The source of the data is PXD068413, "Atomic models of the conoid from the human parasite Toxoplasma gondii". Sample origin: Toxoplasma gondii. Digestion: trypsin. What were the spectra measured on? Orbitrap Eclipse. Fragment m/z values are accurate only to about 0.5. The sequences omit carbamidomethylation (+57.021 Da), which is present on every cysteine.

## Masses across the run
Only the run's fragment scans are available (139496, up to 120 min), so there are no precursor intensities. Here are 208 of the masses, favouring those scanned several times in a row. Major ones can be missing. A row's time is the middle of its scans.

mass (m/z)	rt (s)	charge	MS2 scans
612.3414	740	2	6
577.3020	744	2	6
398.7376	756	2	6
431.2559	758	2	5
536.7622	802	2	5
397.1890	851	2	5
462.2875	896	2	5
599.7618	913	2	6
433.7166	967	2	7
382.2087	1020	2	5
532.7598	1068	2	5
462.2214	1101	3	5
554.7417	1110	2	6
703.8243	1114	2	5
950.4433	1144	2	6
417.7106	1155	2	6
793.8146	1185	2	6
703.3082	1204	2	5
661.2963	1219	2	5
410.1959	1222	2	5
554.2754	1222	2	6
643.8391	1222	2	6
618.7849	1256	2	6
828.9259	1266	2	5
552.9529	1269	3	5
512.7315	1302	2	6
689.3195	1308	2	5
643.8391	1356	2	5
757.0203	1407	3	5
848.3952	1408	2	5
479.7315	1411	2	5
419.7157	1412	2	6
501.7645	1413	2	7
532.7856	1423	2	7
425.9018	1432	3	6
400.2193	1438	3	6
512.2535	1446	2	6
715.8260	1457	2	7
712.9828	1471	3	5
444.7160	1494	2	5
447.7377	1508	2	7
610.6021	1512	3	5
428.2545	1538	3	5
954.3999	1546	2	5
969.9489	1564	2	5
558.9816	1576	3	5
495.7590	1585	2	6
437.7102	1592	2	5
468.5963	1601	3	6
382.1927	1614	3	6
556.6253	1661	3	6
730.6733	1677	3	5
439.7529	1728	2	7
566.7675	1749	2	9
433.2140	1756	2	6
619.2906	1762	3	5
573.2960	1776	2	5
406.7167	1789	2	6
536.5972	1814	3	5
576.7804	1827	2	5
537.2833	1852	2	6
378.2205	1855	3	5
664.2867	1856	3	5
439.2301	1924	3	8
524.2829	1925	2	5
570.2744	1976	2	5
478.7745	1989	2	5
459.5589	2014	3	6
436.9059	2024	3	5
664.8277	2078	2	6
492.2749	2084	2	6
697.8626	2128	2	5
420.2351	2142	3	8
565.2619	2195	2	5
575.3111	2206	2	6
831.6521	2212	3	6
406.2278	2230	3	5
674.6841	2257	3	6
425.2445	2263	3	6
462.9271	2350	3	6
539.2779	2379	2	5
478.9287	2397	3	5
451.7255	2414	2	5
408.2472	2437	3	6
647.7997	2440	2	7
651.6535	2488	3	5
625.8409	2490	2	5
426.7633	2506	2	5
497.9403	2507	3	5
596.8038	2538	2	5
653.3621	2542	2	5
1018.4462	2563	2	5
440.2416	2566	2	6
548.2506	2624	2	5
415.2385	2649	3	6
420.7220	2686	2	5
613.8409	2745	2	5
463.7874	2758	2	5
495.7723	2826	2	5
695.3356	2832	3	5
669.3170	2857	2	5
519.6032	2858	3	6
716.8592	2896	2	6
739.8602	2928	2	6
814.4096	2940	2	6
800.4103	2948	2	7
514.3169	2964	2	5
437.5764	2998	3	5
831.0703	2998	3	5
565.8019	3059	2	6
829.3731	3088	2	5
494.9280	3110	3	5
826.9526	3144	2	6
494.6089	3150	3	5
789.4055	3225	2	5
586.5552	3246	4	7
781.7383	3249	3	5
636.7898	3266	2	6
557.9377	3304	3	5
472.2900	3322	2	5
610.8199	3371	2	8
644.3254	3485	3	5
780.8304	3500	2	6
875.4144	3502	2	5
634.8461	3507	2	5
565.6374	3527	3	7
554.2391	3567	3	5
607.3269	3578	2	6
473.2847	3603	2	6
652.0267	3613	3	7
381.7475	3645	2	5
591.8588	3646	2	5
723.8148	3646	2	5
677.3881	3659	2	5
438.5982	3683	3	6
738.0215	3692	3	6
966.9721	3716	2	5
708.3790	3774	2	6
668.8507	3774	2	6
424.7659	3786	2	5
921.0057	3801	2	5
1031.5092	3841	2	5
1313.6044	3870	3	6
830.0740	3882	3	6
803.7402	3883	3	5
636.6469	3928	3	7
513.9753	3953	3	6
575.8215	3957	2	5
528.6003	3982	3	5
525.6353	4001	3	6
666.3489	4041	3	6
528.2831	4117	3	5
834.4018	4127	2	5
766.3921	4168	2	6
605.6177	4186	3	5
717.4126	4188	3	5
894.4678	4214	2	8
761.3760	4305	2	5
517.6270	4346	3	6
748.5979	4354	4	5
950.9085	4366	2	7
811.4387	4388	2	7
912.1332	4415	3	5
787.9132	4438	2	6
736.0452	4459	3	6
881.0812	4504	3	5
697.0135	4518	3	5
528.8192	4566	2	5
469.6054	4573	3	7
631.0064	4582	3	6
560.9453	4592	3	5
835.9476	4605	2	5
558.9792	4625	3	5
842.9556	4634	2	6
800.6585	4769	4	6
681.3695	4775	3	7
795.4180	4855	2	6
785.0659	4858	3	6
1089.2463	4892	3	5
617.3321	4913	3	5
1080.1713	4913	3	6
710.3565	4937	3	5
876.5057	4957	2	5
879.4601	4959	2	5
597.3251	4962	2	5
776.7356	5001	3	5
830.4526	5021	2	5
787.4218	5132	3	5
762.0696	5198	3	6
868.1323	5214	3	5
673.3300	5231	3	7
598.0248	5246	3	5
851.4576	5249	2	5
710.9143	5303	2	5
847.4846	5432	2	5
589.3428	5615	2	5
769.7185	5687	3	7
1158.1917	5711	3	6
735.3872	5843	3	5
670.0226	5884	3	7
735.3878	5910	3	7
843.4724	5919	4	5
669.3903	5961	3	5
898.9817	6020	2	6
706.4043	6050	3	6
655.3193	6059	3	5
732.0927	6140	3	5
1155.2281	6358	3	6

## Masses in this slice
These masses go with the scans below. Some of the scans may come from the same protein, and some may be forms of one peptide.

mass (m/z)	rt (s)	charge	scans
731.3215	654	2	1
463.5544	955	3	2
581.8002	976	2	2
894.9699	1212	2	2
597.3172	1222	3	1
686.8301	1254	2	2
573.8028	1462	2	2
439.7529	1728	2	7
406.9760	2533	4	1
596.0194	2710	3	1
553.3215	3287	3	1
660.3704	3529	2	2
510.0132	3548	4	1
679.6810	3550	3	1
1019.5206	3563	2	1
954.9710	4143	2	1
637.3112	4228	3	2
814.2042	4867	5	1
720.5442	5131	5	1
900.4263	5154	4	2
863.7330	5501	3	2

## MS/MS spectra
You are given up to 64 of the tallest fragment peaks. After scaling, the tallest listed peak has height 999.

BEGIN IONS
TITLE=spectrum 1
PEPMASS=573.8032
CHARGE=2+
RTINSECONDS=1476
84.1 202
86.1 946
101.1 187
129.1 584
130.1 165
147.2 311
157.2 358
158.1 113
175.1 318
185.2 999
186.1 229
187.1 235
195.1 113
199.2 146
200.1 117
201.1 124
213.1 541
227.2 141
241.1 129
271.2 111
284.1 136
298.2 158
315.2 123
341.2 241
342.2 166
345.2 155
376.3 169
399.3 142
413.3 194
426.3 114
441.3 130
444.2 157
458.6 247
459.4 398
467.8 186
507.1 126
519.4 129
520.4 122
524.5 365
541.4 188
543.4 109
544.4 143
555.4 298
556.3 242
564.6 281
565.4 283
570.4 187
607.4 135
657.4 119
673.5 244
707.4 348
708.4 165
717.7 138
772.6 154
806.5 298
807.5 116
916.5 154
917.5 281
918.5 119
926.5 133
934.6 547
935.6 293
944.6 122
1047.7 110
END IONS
Fragment annotation:
imm(L/I): 86.1
y1-H2O: 129.1
y1: 147.2
a2: 185.2
b2-H2O: 195.1
b2: 213.1
b3: 341.2
y3: 441.3
y7++: 467.8
y8++: 524.5
y4: 570.4
y5: 707.4
y5 M+1: 708.4
y6: 806.5
y6 M+1: 807.5
y7-H2O: 916.5
y7-NH3: 917.5
y7-NH3 M+1: 918.5
y7: 934.6
y7 M+1: 935.6
y8: 1047.7
Possible peptides: {"VIQVHEYMK": "99%"}

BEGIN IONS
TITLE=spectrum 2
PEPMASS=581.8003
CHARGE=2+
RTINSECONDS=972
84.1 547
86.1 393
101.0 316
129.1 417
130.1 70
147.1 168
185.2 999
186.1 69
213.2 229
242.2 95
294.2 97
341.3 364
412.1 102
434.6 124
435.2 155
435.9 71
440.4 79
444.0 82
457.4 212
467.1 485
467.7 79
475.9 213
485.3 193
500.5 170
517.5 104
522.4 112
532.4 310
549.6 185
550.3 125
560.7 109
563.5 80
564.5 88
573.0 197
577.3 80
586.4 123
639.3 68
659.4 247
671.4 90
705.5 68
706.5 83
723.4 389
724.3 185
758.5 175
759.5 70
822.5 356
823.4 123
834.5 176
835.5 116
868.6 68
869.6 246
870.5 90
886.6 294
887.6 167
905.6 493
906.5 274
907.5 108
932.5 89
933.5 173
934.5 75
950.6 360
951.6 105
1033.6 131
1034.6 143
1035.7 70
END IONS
Relative to scan 1, this peptide measures about 15.99 Da heavier. Shared peaks include that scan's b2, b3 and y1. Shifted by that mass: that scan's y3 to 457.4, y4 to 586.4, y5 to 723.4, y6 to 822.5, y7 to 950.6.
Fragment annotation:
imm(L/I): 86.1
y1-H2O: 129.1
y1: 147.1
a2: 185.2
b2: 213.2
y2: 294.2
b3: 341.3
y6++: 412.1
b4: 440.4
y3: 457.4
y7++: 475.9
y8++: 532.4
precursor-H2O++: 573.0
b5: 577.3
y4: 586.4
y5-H2O: 705.5
b6: 706.5
y5: 723.4
y5 M+1: 724.3
y6: 822.5
y6 M+1: 823.4
b7: 869.6
b7 M+1: 870.5
y7-H2O: 932.5
y7-NH3: 933.5
y7-NH3 M+1: 934.5
y7: 950.6
y7 M+1: 951.6
Possible peptides: {"VIQVHEYM(+15.99)K": "99%"}

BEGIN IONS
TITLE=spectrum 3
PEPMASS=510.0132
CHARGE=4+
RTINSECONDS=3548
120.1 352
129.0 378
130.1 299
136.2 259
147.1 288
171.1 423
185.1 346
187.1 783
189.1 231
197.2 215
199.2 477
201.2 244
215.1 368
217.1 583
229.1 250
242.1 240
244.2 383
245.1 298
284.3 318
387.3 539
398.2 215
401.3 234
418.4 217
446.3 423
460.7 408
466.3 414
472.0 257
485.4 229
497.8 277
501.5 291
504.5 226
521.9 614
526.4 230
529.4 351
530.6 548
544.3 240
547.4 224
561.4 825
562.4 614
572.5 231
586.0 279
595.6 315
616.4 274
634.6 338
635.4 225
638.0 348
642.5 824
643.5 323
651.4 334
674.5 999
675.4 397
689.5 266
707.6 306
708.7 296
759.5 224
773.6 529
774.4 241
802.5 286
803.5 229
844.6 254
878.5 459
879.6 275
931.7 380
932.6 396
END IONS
Fragment annotation:
imm(F): 120.1
imm(Y): 136.2
y1: 147.1
y2: 284.3
y10+++ or y6++: 387.3
y3: 398.2
a4: 418.4
b4: 446.3
y13+++: 497.8
b5-H2O: 529.4
b5: 547.4
y4: 561.4
b6-H2O: 616.4
b6: 634.6
y11++: 638.0
y5: 674.5
y5 M+1: 675.4
y6: 773.6
y6 M+1: 774.4
y7: 844.6
b8: 878.5
b8 M+1: 879.6
y8: 931.7
Possible peptides: {"KFGLTSEDVESAVIYNHK": "99%"}

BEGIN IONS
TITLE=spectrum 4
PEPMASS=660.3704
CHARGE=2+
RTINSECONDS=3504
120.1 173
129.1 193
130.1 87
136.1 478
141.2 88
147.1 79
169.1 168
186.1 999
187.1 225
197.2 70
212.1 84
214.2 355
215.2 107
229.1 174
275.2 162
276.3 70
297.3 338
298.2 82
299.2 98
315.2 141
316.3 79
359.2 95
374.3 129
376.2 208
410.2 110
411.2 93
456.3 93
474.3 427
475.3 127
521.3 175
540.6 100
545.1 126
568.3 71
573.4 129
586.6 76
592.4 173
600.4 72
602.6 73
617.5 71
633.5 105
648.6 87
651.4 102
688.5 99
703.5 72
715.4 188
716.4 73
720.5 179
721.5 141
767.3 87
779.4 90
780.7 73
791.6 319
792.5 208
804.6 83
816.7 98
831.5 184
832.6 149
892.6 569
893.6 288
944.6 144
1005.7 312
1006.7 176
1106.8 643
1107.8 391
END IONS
Fragment annotation:
imm(F): 120.1
y1-H2O: 129.1
y1: 147.1
a2: 186.1
b2-NH3: 197.2
b2: 214.2
y3: 275.2
b3: 315.2
y4: 374.3
b4-H2O: 410.2
y5: 521.3
y6: 592.4
b6: 600.4
precursor-H2O++: 651.4
y7-NH3: 703.5
y7: 720.5
y8: 791.6
y8 M+1: 792.5
y9: 892.6
y9 M+1: 893.6
y10: 1005.7
y10 M+1: 1006.7
y11: 1106.8
y11 M+1: 1107.8
Possible peptides: {"NVTLTAQAFVGAK": "99%"}

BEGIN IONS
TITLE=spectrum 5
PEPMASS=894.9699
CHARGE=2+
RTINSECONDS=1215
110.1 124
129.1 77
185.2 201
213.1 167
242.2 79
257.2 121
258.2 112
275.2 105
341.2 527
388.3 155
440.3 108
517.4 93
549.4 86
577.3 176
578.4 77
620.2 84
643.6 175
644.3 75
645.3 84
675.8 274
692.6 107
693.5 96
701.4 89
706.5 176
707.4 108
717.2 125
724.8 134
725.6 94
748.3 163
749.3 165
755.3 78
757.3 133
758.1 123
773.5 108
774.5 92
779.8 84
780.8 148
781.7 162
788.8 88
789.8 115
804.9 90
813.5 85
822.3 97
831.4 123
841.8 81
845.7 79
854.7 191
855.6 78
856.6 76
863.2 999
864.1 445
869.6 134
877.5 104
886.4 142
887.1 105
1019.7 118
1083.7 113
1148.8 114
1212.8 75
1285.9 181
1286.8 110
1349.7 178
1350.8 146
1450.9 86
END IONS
Against scan 2, this peptide measures about 626.34 Da heavier. Recurring here: that scan's b2, b3, b4, b5, b6 and b7. Moved by the same mass, divided by the ion's charge: scan 2's y1 to 773.5 (y6 here), y3 to 1083.7 (y8 here), y4 to 1212.8 (y9 here), y5 to 1349.7 (y10 here), y8++ to 845.7 (y13++ here).
Fragment annotation:
imm(H): 110.1
y1-H2O: 129.1
a2: 185.2
b2: 213.1
y2-H2O: 257.2
y2: 275.2
b3: 341.2
y3: 388.3
b4: 440.3
y4: 517.4
a5: 549.4
b5: 577.3
b5 M+1: 578.4
y5: 645.3
b11++: 701.4
b6: 706.5
y6: 773.5
y13++: 845.7
b7: 869.6
y8: 1083.7
y9: 1212.8
y10: 1349.7
y10 M+1: 1350.8
Possible peptides: {"VIQVHEYM(+15.99)KQELQK": "99%"}

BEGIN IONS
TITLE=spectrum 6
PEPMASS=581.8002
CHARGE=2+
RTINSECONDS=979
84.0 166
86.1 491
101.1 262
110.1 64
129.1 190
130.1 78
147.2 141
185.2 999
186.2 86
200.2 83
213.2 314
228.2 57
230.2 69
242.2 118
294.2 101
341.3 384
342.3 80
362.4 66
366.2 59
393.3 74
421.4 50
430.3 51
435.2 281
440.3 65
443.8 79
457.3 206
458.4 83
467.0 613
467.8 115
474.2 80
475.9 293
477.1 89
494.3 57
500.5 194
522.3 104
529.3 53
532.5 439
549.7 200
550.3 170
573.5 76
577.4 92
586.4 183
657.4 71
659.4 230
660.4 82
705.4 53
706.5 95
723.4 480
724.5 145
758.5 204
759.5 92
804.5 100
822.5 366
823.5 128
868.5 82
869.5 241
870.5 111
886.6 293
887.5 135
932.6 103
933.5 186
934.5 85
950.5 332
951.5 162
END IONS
The same precursor as scan 2 and at about the same time. Recurring here: that scan's y2, y3, y4, y5, y6, y7, y7++ and y8++.
Fragment annotation:
imm(L/I): 86.1
imm(H): 110.1
y1-H2O: 129.1
y1: 147.2
a2: 185.2
b2: 213.2
y2: 294.2
b3: 341.3
y5++: 362.4
b4: 440.3
y3: 457.3
y3 M+1: 458.4
y7-H2O++: 467.0
y7++: 475.9
y8++: 532.5
b5: 577.4
y4: 586.4
y5-H2O: 705.4
b6: 706.5
y5: 723.4
y5 M+1: 724.5
y6-H2O: 804.5
y6: 822.5
y6 M+1: 823.5
b7: 869.5
b7 M+1: 870.5
y7-NH3: 933.5
y7-NH3 M+1: 934.5
y7: 950.5
y7 M+1: 951.5
Possible peptides: {"VIQVHEYM(+15.99)K": "99%"}

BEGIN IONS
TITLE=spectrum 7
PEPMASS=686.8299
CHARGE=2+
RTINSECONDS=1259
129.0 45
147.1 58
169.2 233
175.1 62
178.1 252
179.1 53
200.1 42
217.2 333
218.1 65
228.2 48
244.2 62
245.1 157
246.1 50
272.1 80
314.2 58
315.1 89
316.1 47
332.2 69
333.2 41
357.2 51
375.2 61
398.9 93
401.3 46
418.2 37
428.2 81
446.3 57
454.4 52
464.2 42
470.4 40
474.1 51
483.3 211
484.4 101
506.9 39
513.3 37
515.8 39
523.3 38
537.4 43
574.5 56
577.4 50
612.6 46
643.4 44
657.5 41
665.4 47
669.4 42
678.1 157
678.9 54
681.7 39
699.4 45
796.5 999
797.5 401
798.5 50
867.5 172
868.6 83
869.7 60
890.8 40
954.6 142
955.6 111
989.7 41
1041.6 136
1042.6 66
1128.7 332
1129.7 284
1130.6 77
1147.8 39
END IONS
Fragment annotation:
y1: 175.1
a2: 217.2
b2: 245.1
y2: 272.1
b3: 332.2
y7++: 398.9
b4-H2O: 401.3
y4: 483.3
b6: 577.4
precursor-H2O++: 678.1
y6: 699.4
y7: 796.5
y7 M+1: 797.5
y8: 867.5
y8 M+1: 868.6
y9: 954.6
y9 M+1: 955.6
y10: 1041.6
y10 M+1: 1042.6
y11: 1128.7
y11 M+1: 1129.7
Possible peptides: {"IMSSSAPSEPNPR": "99%"}

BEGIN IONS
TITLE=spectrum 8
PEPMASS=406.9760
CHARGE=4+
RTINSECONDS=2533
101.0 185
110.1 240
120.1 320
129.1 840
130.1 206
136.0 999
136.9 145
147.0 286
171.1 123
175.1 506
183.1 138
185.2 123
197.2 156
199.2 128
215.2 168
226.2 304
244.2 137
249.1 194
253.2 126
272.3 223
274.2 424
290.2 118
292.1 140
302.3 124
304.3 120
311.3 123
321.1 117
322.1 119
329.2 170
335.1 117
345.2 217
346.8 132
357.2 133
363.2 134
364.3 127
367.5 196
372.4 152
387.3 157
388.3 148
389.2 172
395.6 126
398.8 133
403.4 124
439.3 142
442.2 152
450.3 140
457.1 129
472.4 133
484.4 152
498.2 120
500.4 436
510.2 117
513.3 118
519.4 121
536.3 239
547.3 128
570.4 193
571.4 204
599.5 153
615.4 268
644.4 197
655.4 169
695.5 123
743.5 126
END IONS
Fragment annotation:
imm(H): 110.1
imm(Y): 136.0
y1: 175.1
b3++: 215.2
y2: 274.2
b2: 292.1
b5++: 321.1
y6++: 372.4
y3: 387.3
y4: 500.4
y5: 615.4
y6: 743.5
Possible peptides: {"YQHDPQIKDLIVR": "98%"}

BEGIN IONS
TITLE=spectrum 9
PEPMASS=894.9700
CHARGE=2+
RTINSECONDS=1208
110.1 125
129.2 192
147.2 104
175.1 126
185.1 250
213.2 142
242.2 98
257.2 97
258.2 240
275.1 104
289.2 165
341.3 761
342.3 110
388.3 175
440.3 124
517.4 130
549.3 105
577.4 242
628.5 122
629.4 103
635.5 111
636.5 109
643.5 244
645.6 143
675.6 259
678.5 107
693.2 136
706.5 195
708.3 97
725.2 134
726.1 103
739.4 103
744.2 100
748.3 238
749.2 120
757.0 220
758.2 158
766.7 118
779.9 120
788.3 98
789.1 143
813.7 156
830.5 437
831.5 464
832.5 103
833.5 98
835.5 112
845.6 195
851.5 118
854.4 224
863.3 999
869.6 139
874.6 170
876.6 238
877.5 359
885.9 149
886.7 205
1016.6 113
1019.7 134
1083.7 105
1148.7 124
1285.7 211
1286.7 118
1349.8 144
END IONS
Same precursor as scan 5 and at about the same time. The peaks in common include that scan's b7, y2, y3, y4, y5, y8, y10 and y13++.
Fragment annotation:
imm(H): 110.1
y1-H2O: 129.2
y1: 147.2
a2: 185.1
b2: 213.2
y2-H2O: 257.2
y2-NH3: 258.2
y2: 275.1
b3: 341.3
y3: 388.3
b4: 440.3
y4: 517.4
a5: 549.3
b5: 577.4
y5: 645.6
y10++: 675.6
a6: 678.5
b6: 706.5
y11++: 725.2
y12++: 789.1
y13++: 845.6
b7-H2O: 851.5
b7: 869.6
precursor-H2O++: 885.9
b8: 1016.6
y8: 1083.7
y10: 1349.8
Possible peptides: {"VIQVHEYM(+15.99)KQELQK": "99%"}

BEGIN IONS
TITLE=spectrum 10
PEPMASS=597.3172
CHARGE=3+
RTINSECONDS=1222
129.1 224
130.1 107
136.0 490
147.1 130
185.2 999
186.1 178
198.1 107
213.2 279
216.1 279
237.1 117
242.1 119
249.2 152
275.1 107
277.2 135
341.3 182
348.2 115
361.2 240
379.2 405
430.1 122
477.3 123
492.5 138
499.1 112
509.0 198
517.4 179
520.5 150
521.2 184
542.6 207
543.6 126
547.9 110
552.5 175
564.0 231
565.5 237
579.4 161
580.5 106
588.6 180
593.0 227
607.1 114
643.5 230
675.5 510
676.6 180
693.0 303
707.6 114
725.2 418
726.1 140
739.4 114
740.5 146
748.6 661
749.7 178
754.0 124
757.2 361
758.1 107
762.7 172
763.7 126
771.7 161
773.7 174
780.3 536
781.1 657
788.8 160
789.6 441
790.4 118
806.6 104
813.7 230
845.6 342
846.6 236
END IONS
Fragment annotation:
imm(Y): 136.0
y1: 147.1
a2: 185.2
b2: 213.2
y2: 275.1
b3: 341.3
b8++: 509.0
y4: 517.4
y9++: 607.1
y10++: 675.5
y11++: 725.2
y12++: 788.8
y13++: 845.6
Possible peptides: {"VIQVHEYM(+15.99)KQELQK via the M+1 peak": "99%"}

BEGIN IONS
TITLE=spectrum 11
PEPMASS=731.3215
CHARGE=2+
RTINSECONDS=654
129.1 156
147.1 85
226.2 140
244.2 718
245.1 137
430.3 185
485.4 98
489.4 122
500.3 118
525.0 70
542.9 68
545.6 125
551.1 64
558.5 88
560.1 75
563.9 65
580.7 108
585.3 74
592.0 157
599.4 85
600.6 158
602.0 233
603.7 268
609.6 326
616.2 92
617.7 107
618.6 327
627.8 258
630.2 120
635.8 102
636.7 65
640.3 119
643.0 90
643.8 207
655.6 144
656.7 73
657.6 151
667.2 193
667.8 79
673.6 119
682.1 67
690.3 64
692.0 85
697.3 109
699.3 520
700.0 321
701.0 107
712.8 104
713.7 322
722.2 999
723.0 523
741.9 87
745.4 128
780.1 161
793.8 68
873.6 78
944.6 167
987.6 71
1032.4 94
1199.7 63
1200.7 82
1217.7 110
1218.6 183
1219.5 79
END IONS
Fragment annotation:
y1: 147.1
y2-H2O: 226.2
y2: 244.2
b2: 245.1
y4: 430.3
b5-H2O: 500.3
y6-NH3: 599.4
y12++: 609.6
y6: 616.2
y13++: 667.2
b7-H2O: 699.3
precursor-H2O++: 722.2
y7: 745.4
y8: 873.6
y9: 944.6
b10: 1032.4
y12-H2O: 1199.7
y12: 1217.7
b12: 1218.6
b12 M+1: 1219.5
Possible peptides: {"EDGSEAKEADGEPK": "99%"}

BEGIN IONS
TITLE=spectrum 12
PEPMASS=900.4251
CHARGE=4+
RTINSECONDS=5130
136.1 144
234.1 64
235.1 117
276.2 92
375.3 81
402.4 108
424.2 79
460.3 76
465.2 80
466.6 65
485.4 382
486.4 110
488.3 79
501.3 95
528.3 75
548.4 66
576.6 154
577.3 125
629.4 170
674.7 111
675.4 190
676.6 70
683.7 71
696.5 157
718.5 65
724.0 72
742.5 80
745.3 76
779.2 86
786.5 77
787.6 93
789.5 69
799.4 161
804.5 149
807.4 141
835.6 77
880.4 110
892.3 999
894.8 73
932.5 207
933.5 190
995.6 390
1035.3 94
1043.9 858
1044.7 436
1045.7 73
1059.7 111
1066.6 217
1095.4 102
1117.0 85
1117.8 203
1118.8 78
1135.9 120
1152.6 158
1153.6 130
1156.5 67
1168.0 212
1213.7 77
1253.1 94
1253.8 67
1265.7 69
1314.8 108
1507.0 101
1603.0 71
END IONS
Fragment annotation:
imm(Y): 136.1
b2: 235.1
b4: 465.2
y4: 485.4
y4 M+1: 486.4
b9++: 548.4
b6: 675.4
b6 M+1: 676.6
y18+++: 745.3
b7-H2O: 786.5
b7: 804.5
y21+++: 835.6
b8: 932.5
y17++: 1043.9
b9: 1095.4
b10: 1152.6
b10 M+1: 1153.6
y19++: 1168.0
y21++: 1253.1
b11: 1265.7
Possible peptides: {"HPDDPLEQYGLTM(+15.99)PDFDNLLDKYQHDPQIK": "90%"}

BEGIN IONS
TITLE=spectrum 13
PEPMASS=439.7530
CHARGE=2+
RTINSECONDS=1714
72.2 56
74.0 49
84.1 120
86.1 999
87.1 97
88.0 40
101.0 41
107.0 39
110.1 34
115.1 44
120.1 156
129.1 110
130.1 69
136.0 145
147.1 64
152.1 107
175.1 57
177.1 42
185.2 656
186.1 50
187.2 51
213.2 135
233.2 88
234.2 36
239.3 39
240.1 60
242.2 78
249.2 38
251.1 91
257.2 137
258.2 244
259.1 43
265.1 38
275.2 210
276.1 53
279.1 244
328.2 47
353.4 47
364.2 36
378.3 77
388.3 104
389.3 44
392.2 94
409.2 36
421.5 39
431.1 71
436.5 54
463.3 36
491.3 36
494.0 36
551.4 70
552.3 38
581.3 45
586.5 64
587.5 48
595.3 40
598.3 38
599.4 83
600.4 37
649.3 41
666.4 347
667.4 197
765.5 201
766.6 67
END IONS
Fragment annotation:
imm(V): 72.2
y1-H2O: 129.1
imm(Y): 136.0
y1: 147.1
a2: 185.2
b2: 213.2
y2-H2O: 257.2
y2-NH3: 258.2
y2: 275.2
b3: 328.2
y3: 388.3
a4: 463.3
b4: 491.3
y4: 551.4
b5-H2O: 586.5
y5-NH3: 649.3
y5: 666.4
y5 M+1: 667.4
y6: 765.5
y6 M+1: 766.6
Possible peptides: {"LVDYIQK": "99%"}

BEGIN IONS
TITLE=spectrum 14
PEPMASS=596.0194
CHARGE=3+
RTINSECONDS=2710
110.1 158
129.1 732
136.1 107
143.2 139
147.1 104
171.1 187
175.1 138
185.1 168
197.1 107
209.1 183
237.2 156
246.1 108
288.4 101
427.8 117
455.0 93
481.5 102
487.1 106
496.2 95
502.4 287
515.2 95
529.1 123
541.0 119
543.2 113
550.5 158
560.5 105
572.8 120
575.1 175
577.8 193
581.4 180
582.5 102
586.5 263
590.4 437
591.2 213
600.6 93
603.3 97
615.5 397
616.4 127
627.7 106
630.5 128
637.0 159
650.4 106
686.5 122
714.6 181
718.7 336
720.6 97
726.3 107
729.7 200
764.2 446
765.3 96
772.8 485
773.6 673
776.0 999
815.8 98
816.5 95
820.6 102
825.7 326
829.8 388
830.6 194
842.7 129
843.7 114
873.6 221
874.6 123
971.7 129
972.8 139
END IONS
Fragment annotation:
y1: 175.1
y2: 288.4
y4: 502.4
b5: 515.2
y9++: 550.5
b11++ or b6: 586.5
precursor-H2O+++: 590.4
y5: 615.5
y5 M+1: 616.4
y6: 714.6
y13++: 729.7
y14-H2O++: 764.2
y14++: 772.8
y15++: 829.8
y7: 842.7
y8: 971.7
Possible peptides: {"KISGEATKEQVITILR": "99%"}

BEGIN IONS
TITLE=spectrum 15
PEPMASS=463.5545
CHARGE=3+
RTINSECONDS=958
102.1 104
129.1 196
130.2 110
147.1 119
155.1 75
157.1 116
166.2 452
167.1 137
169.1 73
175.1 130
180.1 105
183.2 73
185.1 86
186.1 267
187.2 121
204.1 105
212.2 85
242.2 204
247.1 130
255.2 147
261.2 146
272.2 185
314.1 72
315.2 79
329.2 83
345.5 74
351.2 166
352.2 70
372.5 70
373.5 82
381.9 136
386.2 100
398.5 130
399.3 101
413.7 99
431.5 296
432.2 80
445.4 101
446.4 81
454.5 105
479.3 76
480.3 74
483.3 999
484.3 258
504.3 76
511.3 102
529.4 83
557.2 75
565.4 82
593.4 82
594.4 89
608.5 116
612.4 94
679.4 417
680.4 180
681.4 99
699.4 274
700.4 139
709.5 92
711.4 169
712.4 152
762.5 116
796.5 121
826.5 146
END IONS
Against scan 7, this peptide measures about 16.00 Da heavier. Shared peaks include that scan's y1, y2, y4, y6 and y7. Moved by the same mass: scan 7's b2 to 261.2.
Fragment annotation:
y1-H2O: 157.1
y1: 175.1
y4++: 242.2
y2-NH3: 255.2
b2: 261.2
y2: 272.2
y3: 386.2
y4: 483.3
y4 M+1: 484.3
b5-H2O: 504.3
y5-H2O: 594.4
y5: 612.4
y6: 699.4
y6 M+1: 700.4
y7: 796.5
Possible peptides: {"IM(+15.99)SSSAPSEPNPR": "99%"}

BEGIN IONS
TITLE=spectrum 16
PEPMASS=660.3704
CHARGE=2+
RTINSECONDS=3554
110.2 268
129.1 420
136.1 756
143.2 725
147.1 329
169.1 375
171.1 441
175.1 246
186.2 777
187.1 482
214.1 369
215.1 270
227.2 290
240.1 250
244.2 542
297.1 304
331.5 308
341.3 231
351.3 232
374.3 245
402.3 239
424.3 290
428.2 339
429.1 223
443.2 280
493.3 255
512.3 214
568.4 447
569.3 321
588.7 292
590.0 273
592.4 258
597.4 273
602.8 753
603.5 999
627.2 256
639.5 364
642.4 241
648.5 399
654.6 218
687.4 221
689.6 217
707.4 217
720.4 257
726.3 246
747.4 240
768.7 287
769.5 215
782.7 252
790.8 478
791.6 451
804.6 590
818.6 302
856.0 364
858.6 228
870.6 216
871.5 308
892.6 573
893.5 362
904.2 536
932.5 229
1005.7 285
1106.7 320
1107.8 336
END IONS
Same precursor as scan 4. The peaks in common include that scan's b2, y1, y4, y6, y7, y9, y10 and y11.
Fragment annotation:
y1-H2O: 129.1
y1: 147.1
a2: 186.2
b2: 214.1
b3-H2O: 297.1
y4: 374.3
b4: 428.2
b5-NH3: 512.3
y6: 592.4
y12++: 603.5
y7: 720.4
y9: 892.6
y9 M+1: 893.5
y10: 1005.7
y11: 1106.7
Possible peptides: {"NVTLTAQAFVGAK": "99%"}

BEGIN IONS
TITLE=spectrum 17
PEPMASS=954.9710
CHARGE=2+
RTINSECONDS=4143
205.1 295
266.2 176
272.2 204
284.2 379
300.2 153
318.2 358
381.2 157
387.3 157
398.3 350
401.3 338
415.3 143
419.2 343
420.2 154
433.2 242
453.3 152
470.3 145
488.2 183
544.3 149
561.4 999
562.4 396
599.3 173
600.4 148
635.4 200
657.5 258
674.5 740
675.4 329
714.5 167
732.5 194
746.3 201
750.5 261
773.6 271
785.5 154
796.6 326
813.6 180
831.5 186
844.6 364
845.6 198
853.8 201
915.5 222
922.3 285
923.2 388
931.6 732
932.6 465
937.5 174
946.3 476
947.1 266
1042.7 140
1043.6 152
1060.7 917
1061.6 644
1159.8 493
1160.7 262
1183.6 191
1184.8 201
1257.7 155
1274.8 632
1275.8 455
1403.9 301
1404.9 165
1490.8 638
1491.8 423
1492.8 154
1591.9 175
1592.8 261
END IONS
Against scan 3, the neutral mass is about 128.10 Da lighter. The peaks in common include scan 3's y2, y3, y4, y5, y6, y7 and y8. Shifted by that mass: scan 3's b4 to 318.2 (b3 here), b5 to 419.2 (b4 here), b8 to 750.5 (b7 here).
Fragment annotation:
b2: 205.1
y2-H2O: 266.2
y2: 284.2
b3-H2O: 300.2
b3: 318.2
y3-NH3: 381.2
y3: 398.3
b4-H2O: 401.3
b4: 419.2
b5-H2O: 488.2
y4-NH3: 544.3
y4: 561.4
y4 M+1: 562.4
b6: 635.4
y5-NH3: 657.5
y5: 674.5
y5 M+1: 675.4
b7-H2O: 732.5
b7: 750.5
y6: 773.6
y14++: 796.6
b8-H2O: 831.5
y7: 844.6
y7 M+1: 845.6
y8: 931.6
y8 M+1: 932.6
precursor-H2O++: 946.3
y9-H2O: 1042.7
y9-NH3: 1043.6
y9: 1060.7
y9 M+1: 1061.6
y10: 1159.8
y10 M+1: 1160.7
y11-NH3: 1257.7
y11: 1274.8
y11 M+1: 1275.8
y12: 1403.9
y12 M+1: 1404.9
y13: 1490.8
y13 M+1: 1491.8
y14: 1591.9
Possible peptides: {"FGLTSEDVESAVIYNHK": "99%"}

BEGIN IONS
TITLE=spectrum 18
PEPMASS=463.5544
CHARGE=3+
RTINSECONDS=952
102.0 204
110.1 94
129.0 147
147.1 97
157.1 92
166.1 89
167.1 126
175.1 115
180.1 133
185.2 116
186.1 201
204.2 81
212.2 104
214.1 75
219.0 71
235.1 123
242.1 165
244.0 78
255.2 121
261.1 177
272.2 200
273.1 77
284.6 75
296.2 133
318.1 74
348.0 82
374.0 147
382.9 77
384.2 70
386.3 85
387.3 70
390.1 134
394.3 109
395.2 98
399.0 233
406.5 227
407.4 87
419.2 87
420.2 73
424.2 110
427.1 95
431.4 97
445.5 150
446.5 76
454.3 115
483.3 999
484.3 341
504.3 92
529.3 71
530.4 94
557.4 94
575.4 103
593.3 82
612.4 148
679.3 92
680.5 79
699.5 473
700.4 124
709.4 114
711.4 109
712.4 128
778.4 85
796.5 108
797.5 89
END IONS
The same precursor as scan 15 and at about the same time. The peaks in common include scan 15's b2, y1, y2, y3, y4, y5, y6 and y7.
Fragment annotation:
y1: 175.1
y2-NH3: 255.2
b2: 261.1
y2: 272.2
y3: 386.3
y7++: 399.0
y4: 483.3
y4 M+1: 484.3
b5-H2O: 504.3
b6: 593.3
y5: 612.4
y6: 699.5
y6 M+1: 700.4
y7: 796.5
Possible peptides: {"IM(+15.99)SSSAPSEPNPR": "99%"}

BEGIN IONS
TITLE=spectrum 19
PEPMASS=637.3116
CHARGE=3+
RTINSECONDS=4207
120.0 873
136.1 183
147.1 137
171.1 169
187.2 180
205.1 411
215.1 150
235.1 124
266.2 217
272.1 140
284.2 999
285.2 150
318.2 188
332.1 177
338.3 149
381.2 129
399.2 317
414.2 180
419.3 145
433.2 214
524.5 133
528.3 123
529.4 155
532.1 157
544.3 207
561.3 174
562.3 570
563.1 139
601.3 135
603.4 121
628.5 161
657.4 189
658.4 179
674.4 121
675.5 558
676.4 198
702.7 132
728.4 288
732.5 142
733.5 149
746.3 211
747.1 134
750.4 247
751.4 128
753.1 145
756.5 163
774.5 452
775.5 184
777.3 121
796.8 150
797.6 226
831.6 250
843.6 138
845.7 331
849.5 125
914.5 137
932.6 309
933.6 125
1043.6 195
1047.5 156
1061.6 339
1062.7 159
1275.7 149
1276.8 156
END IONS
Compared with scan 17, the neutral mass is about 0.99 Da heavier. Shared peaks include that scan's b2, b3, b4, b7 and y2.
Fragment annotation:
imm(F): 120.0
imm(Y): 136.1
y1: 147.1
b2-H2O: 187.2
b2: 205.1
y2-H2O: 266.2
y2: 284.2
b3: 318.2
y5++: 338.3
y3-H2O: 381.2
y3: 399.2
b4: 419.3
b10-H2O++: 524.5
y4-H2O: 544.3
y4: 562.3
y4 M+1: 563.1
y5-H2O: 657.4
y5: 675.5
y5 M+1: 676.4
y13++: 746.3
b7: 750.4
b7 M+1: 751.4
y6-H2O or b14++: 756.5
y6: 774.5
y6 M+1: 775.5
y7: 845.7
b8: 849.5
y8-H2O: 914.5
y8: 932.6
y8 M+1: 933.6
y9-H2O: 1043.6
b10-H2O: 1047.5
y9: 1061.6
y9 M+1: 1062.7
y11: 1275.7
Possible peptides: {"FGLTSEDVESAVIYN(+0.98)HK": "98%"}

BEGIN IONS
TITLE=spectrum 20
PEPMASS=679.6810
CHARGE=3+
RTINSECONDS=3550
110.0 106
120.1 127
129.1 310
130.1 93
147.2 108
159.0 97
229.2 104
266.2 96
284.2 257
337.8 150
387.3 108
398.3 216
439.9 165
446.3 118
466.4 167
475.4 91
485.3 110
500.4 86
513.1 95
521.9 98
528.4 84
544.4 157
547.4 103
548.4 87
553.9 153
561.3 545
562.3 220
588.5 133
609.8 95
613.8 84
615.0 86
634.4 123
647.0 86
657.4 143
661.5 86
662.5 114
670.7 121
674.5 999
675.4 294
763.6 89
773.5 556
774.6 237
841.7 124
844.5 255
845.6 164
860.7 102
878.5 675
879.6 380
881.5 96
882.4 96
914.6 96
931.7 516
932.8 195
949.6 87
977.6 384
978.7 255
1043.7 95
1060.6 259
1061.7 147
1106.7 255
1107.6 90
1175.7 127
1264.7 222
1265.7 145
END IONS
The same neutral mass as scan 3, at another charge and at about the same time. Recurring here: scan 3's y1, y2, y3, y4, y5, y6, y7 and y8.
Fragment annotation:
imm(H): 110.0
imm(F): 120.1
y1-H2O: 129.1
y1: 147.2
y2-H2O: 266.2
y2: 284.2
y5++: 337.8
y6++ or y10+++: 387.3
y3: 398.3
b8++: 439.9
b4: 446.3
y8++: 466.4
y4-NH3: 544.4
b5: 547.4
b10++: 553.9
y4: 561.3
y4 M+1: 562.3
b6: 634.4
y5-NH3: 657.4
y5: 674.5
y5 M+1: 675.4
b7: 763.6
y6: 773.5
y6 M+1: 774.6
y7: 844.5
y7 M+1: 845.6
b8: 878.5
b8 M+1: 879.6
y16++: 881.5
y8-NH3: 914.6
y8: 931.7
y8 M+1: 932.8
b9: 977.6
b9 M+1: 978.7
y9: 1060.6
y9 M+1: 1061.7
b10: 1106.7
b10 M+1: 1107.6
b12: 1264.7
b12 M+1: 1265.7
Possible peptides: {"KFGLTSEDVESAVIYNHK": "99%"}

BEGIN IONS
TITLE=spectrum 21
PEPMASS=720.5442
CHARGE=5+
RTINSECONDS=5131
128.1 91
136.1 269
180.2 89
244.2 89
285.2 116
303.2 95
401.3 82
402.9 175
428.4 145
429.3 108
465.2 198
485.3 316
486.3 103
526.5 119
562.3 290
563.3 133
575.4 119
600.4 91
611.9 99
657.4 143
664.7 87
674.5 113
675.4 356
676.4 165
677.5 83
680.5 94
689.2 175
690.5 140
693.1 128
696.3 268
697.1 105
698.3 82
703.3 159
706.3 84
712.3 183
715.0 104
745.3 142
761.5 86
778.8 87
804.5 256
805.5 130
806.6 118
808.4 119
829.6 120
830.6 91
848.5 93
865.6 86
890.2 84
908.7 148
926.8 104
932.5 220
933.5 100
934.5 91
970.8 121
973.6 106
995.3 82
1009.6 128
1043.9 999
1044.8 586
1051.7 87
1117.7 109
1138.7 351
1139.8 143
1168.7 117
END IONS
Same neutral mass as scan 12, at another charge and at about the same time. The peaks in common include scan 12's b4, b6, b7, b8, y4 and y17++.
Fragment annotation:
imm(Y): 136.1
b7++: 402.9
b4: 465.2
y4: 485.3
y4 M+1: 486.3
b5: 562.3
b5 M+1: 563.3
y5: 600.4
b6-H2O: 657.4
b6: 675.4
b6 M+1: 676.4
y11++: 693.1
b7: 804.5
b7 M+1: 805.5
y7-NH3: 848.5
y7: 865.6
y22+++: 890.2
b8: 932.5
b8 M+1: 933.5
y16++: 995.3
y17++: 1043.9
b18++: 1051.7
y9-H2O: 1138.7
y9-H2O M+1: 1139.8
Possible peptides: {"HPDDPLEQYGLTM(+15.99)PDFDNLLDKYQHDPQIK": "99%"}

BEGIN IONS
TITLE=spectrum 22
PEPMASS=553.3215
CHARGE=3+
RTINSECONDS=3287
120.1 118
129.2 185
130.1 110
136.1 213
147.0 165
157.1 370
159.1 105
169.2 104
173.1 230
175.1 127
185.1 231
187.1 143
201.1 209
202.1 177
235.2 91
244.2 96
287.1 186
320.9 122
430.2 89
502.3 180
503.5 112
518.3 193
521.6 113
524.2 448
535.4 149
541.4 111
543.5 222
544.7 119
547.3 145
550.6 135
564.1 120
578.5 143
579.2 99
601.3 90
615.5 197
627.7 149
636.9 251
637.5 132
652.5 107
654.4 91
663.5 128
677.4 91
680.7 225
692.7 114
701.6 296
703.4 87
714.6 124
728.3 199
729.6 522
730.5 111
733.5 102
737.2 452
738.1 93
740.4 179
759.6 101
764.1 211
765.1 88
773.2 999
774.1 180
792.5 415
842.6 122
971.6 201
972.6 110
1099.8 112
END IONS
Compared with scan 14, this peptide measures about 128.09 Da lighter. The peaks in common include that scan's y4, y5, y6, y7, y8, y9++, y13++ and y14++.
Fragment annotation:
y1-H2O: 157.1
a2: 173.1
y1: 175.1
b2: 201.1
y4: 502.3
y9++: 550.6
y10++: 601.3
y5: 615.5
y11++: 636.9
y6: 714.6
y13++: 729.6
b14-H2O++: 733.5
y14++: 773.2
y7: 842.6
y8: 971.6
y8 M+1: 972.6
y9: 1099.8
Possible peptides: {"ISGEATKEQVITILR": "99%"}

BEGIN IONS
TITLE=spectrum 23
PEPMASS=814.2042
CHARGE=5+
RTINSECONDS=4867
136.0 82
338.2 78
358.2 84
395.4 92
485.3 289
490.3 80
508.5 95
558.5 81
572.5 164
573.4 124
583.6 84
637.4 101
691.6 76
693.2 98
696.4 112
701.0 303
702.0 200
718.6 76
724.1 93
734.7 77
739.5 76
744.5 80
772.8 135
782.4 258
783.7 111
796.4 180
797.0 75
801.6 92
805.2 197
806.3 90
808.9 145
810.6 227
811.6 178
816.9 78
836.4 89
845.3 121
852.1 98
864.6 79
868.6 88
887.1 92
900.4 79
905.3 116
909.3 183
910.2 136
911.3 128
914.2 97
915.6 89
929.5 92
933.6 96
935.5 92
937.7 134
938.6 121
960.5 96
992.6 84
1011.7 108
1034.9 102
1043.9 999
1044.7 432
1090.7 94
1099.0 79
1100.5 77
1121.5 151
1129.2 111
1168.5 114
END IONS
Against scan 21, this peptide measures about 468.30 Da heavier. Recurring here: scan 21's y4 and y17++. Moved by the same mass: that scan's b4 to 933.6 (b8 here).
Fragment annotation:
imm(Y): 136.0
y4: 485.3
b10++: 572.5
b12++: 701.0
b13++: 782.4
b8: 933.6
y15++: 937.7
y17++: 1043.9
Possible peptides: {"VLQKHPDDPLEQYGLTM(+15.99)PDFDNLLDKYQHDPQIK": "90%"}

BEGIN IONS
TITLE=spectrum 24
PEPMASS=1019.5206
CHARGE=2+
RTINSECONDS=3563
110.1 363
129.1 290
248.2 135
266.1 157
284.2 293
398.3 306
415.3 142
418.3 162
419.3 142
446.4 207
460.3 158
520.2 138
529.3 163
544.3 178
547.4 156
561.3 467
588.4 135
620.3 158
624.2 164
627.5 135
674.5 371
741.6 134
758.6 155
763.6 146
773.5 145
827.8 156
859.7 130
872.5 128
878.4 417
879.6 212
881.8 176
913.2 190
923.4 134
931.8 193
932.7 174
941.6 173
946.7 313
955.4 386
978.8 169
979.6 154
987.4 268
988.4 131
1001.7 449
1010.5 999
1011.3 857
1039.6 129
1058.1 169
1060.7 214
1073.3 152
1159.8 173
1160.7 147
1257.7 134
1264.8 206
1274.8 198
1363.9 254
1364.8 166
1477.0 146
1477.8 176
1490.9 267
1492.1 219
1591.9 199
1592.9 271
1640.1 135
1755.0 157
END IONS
Fragment annotation:
imm(H): 110.1
y1-H2O: 129.1
a2: 248.2
y2-H2O: 266.1
y2: 284.2
y3: 398.3
a4: 418.3
b4: 446.4
b5-H2O: 529.3
y4-NH3: 544.3
b5: 547.4
y4: 561.3
y5: 674.5
b7: 763.6
y6: 773.5
b8: 878.4
b8 M+1: 879.6
y16++: 881.8
y8: 931.8
y17++: 955.4
precursor-H2O++: 1010.5
y9: 1060.7
y10: 1159.8
y10 M+1: 1160.7
y11-NH3: 1257.7
b12: 1264.8
y11: 1274.8
b13: 1363.9
b13 M+1: 1364.8
b14: 1477.0
y13: 1490.9
y14: 1591.9
b15: 1640.1
Possible peptides: {"KFGLTSEDVESAVIYNHK via the M+1 peak": "99%"}

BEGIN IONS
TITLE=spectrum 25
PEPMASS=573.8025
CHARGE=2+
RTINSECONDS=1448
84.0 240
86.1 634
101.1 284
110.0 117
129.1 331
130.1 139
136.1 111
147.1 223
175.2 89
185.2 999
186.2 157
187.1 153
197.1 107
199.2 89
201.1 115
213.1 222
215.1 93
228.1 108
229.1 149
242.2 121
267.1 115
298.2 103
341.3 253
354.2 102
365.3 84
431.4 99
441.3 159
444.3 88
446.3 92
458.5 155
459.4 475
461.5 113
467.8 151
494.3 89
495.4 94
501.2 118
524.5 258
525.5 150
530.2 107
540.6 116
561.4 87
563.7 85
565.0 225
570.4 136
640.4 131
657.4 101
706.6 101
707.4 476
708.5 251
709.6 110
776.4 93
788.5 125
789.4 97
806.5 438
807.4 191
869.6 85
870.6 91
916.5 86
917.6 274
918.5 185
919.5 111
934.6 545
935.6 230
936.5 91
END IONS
Same precursor as scan 1 and at about the same time. Recurring here: scan 1's y1, y3, y4, y5, y6, y7, y7++ and y8++.
Fragment annotation:
imm(L/I): 86.1
imm(H): 110.0
y1-H2O: 129.1
imm(Y): 136.1
y1: 147.1
a2: 185.2
b2: 213.1
b3: 341.3
y3: 441.3
y7++: 467.8
y8++: 524.5
precursor-H2O++: 565.0
y4: 570.4
b6: 706.6
y5: 707.4
y5 M+1: 708.5
y6-H2O: 788.5
y6: 806.5
y6 M+1: 807.4
b7: 869.6
y7-H2O: 916.5
y7: 934.6
y7 M+1: 935.6
Possible peptides: {"VIQVHEYMK": "99%"}

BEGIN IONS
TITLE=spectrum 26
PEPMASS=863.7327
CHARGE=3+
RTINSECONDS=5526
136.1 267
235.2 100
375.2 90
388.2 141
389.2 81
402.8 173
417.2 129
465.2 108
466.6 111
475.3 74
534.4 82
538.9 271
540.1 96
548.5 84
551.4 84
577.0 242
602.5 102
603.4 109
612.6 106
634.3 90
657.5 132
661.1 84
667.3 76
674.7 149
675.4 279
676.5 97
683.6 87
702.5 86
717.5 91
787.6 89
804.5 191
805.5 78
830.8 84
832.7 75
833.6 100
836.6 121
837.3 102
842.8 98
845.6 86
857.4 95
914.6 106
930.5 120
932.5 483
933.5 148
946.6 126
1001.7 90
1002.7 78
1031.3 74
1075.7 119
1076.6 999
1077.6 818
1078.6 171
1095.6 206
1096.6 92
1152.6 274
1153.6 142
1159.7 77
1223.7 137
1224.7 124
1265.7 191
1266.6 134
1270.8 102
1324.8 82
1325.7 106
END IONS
Compared with scan 12, this peptide measures about 1009.50 Da lighter. Recurring here: that scan's b4, b6, b7, b8, b9, b9++, b10 and b11. Moved by the same mass, divided by the ion's charge: that scan's y17++ to 538.9 (y9++ here).
Fragment annotation:
imm(Y): 136.1
b2: 235.2
y3: 375.2
b7++: 402.8
b4: 465.2
a5: 534.4
y9++: 538.9
b9++: 548.5
b10++: 577.0
y5: 602.5
y10++: 612.6
b6-H2O: 657.5
b6: 675.4
b6 M+1: 676.5
y6: 717.5
b7: 804.5
b7 M+1: 805.5
b8-H2O: 914.6
b8: 932.5
b8 M+1: 933.5
y9: 1076.6
y9 M+1: 1077.6
b9: 1095.6
b9 M+1: 1096.6
b10: 1152.6
b10 M+1: 1153.6
y10: 1223.7
y10 M+1: 1224.7
b11: 1265.7
b11 M+1: 1266.6
y11: 1324.8
Possible peptides: {"HPDDPLEQYGLTM(+15.99)PDFDNLLDK": "99%"}

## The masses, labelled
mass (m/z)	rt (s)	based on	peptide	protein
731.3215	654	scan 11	EDGSEAKEADGEPK	Uncharacterized protein (A0A125YME7)
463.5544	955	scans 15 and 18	IM(+15.99)SSSAPSEPNPR	Uncharacterized protein (A0A125YME7)
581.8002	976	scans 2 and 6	VIQVHEYM(+15.99)K	Uncharacterized protein (A0A125YME7)
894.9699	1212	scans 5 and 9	VIQVHEYM(+15.99)KQELQK	Uncharacterized protein (A0A125YME7)
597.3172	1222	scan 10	VIQVHEYM(+15.99)KQELQK via the M+1 peak	Uncharacterized protein (A0A125YME7)
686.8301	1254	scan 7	IMSSSAPSEPNPR	Uncharacterized protein (A0A125YME7)
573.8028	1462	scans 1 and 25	VIQVHEYMK	Uncharacterized protein (A0A125YME7)
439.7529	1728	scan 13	LVDYIQK	Uncharacterized protein (A0A125YME7)
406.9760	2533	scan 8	YQHDPQIKDLIVR	Uncharacterized protein (A0A125YME7)
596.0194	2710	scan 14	KISGEATKEQVITILR	Uncharacterized protein (A0A125YME7)
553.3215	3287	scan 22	ISGEATKEQVITILR	Uncharacterized protein (A0A125YME7)
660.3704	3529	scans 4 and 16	NVTLTAQAFVGAK	Uncharacterized protein (A0A125YME7)
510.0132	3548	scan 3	KFGLTSEDVESAVIYNHK	Uncharacterized protein (A0A125YME7)
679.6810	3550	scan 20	KFGLTSEDVESAVIYNHK	Uncharacterized protein (A0A125YME7)
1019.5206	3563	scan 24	KFGLTSEDVESAVIYNHK via the M+1 peak	Uncharacterized protein (A0A125YME7)
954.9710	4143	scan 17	FGLTSEDVESAVIYNHK	Uncharacterized protein (A0A125YME7)
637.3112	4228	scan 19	FGLTSEDVESAVIYN(+0.98)HK	Uncharacterized protein (A0A125YME7)
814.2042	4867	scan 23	VLQKHPDDPLEQYGLTM(+15.99)PDFDNLLDKYQHDPQIK	Uncharacterized protein (A0A125YME7)
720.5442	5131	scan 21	HPDDPLEQYGLTM(+15.99)PDFDNLLDKYQHDPQIK	Uncharacterized protein (A0A125YME7)
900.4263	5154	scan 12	HPDDPLEQYGLTM(+15.99)PDFDNLLDKYQHDPQIK	Uncharacterized protein (A0A125YME7)
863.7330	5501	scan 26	HPDDPLEQYGLTM(+15.99)PDFDNLLDK	Uncharacterized protein (A0A125YME7)

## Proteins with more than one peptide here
- Scans 1, 2, 3, 4, 5, 6, 7, 8, 9, 10, 11, 12, 13, 14, 15, 16, 17, 18, 19, 20, 21, 22, 23, 24, 25 and 26: 14 peptides of Uncharacterized protein (TGME49_215430, A0A125YME7). These scans cover residues 28-57, 91-142, 151-171, 182-194 and 198-215 of its 244 residues.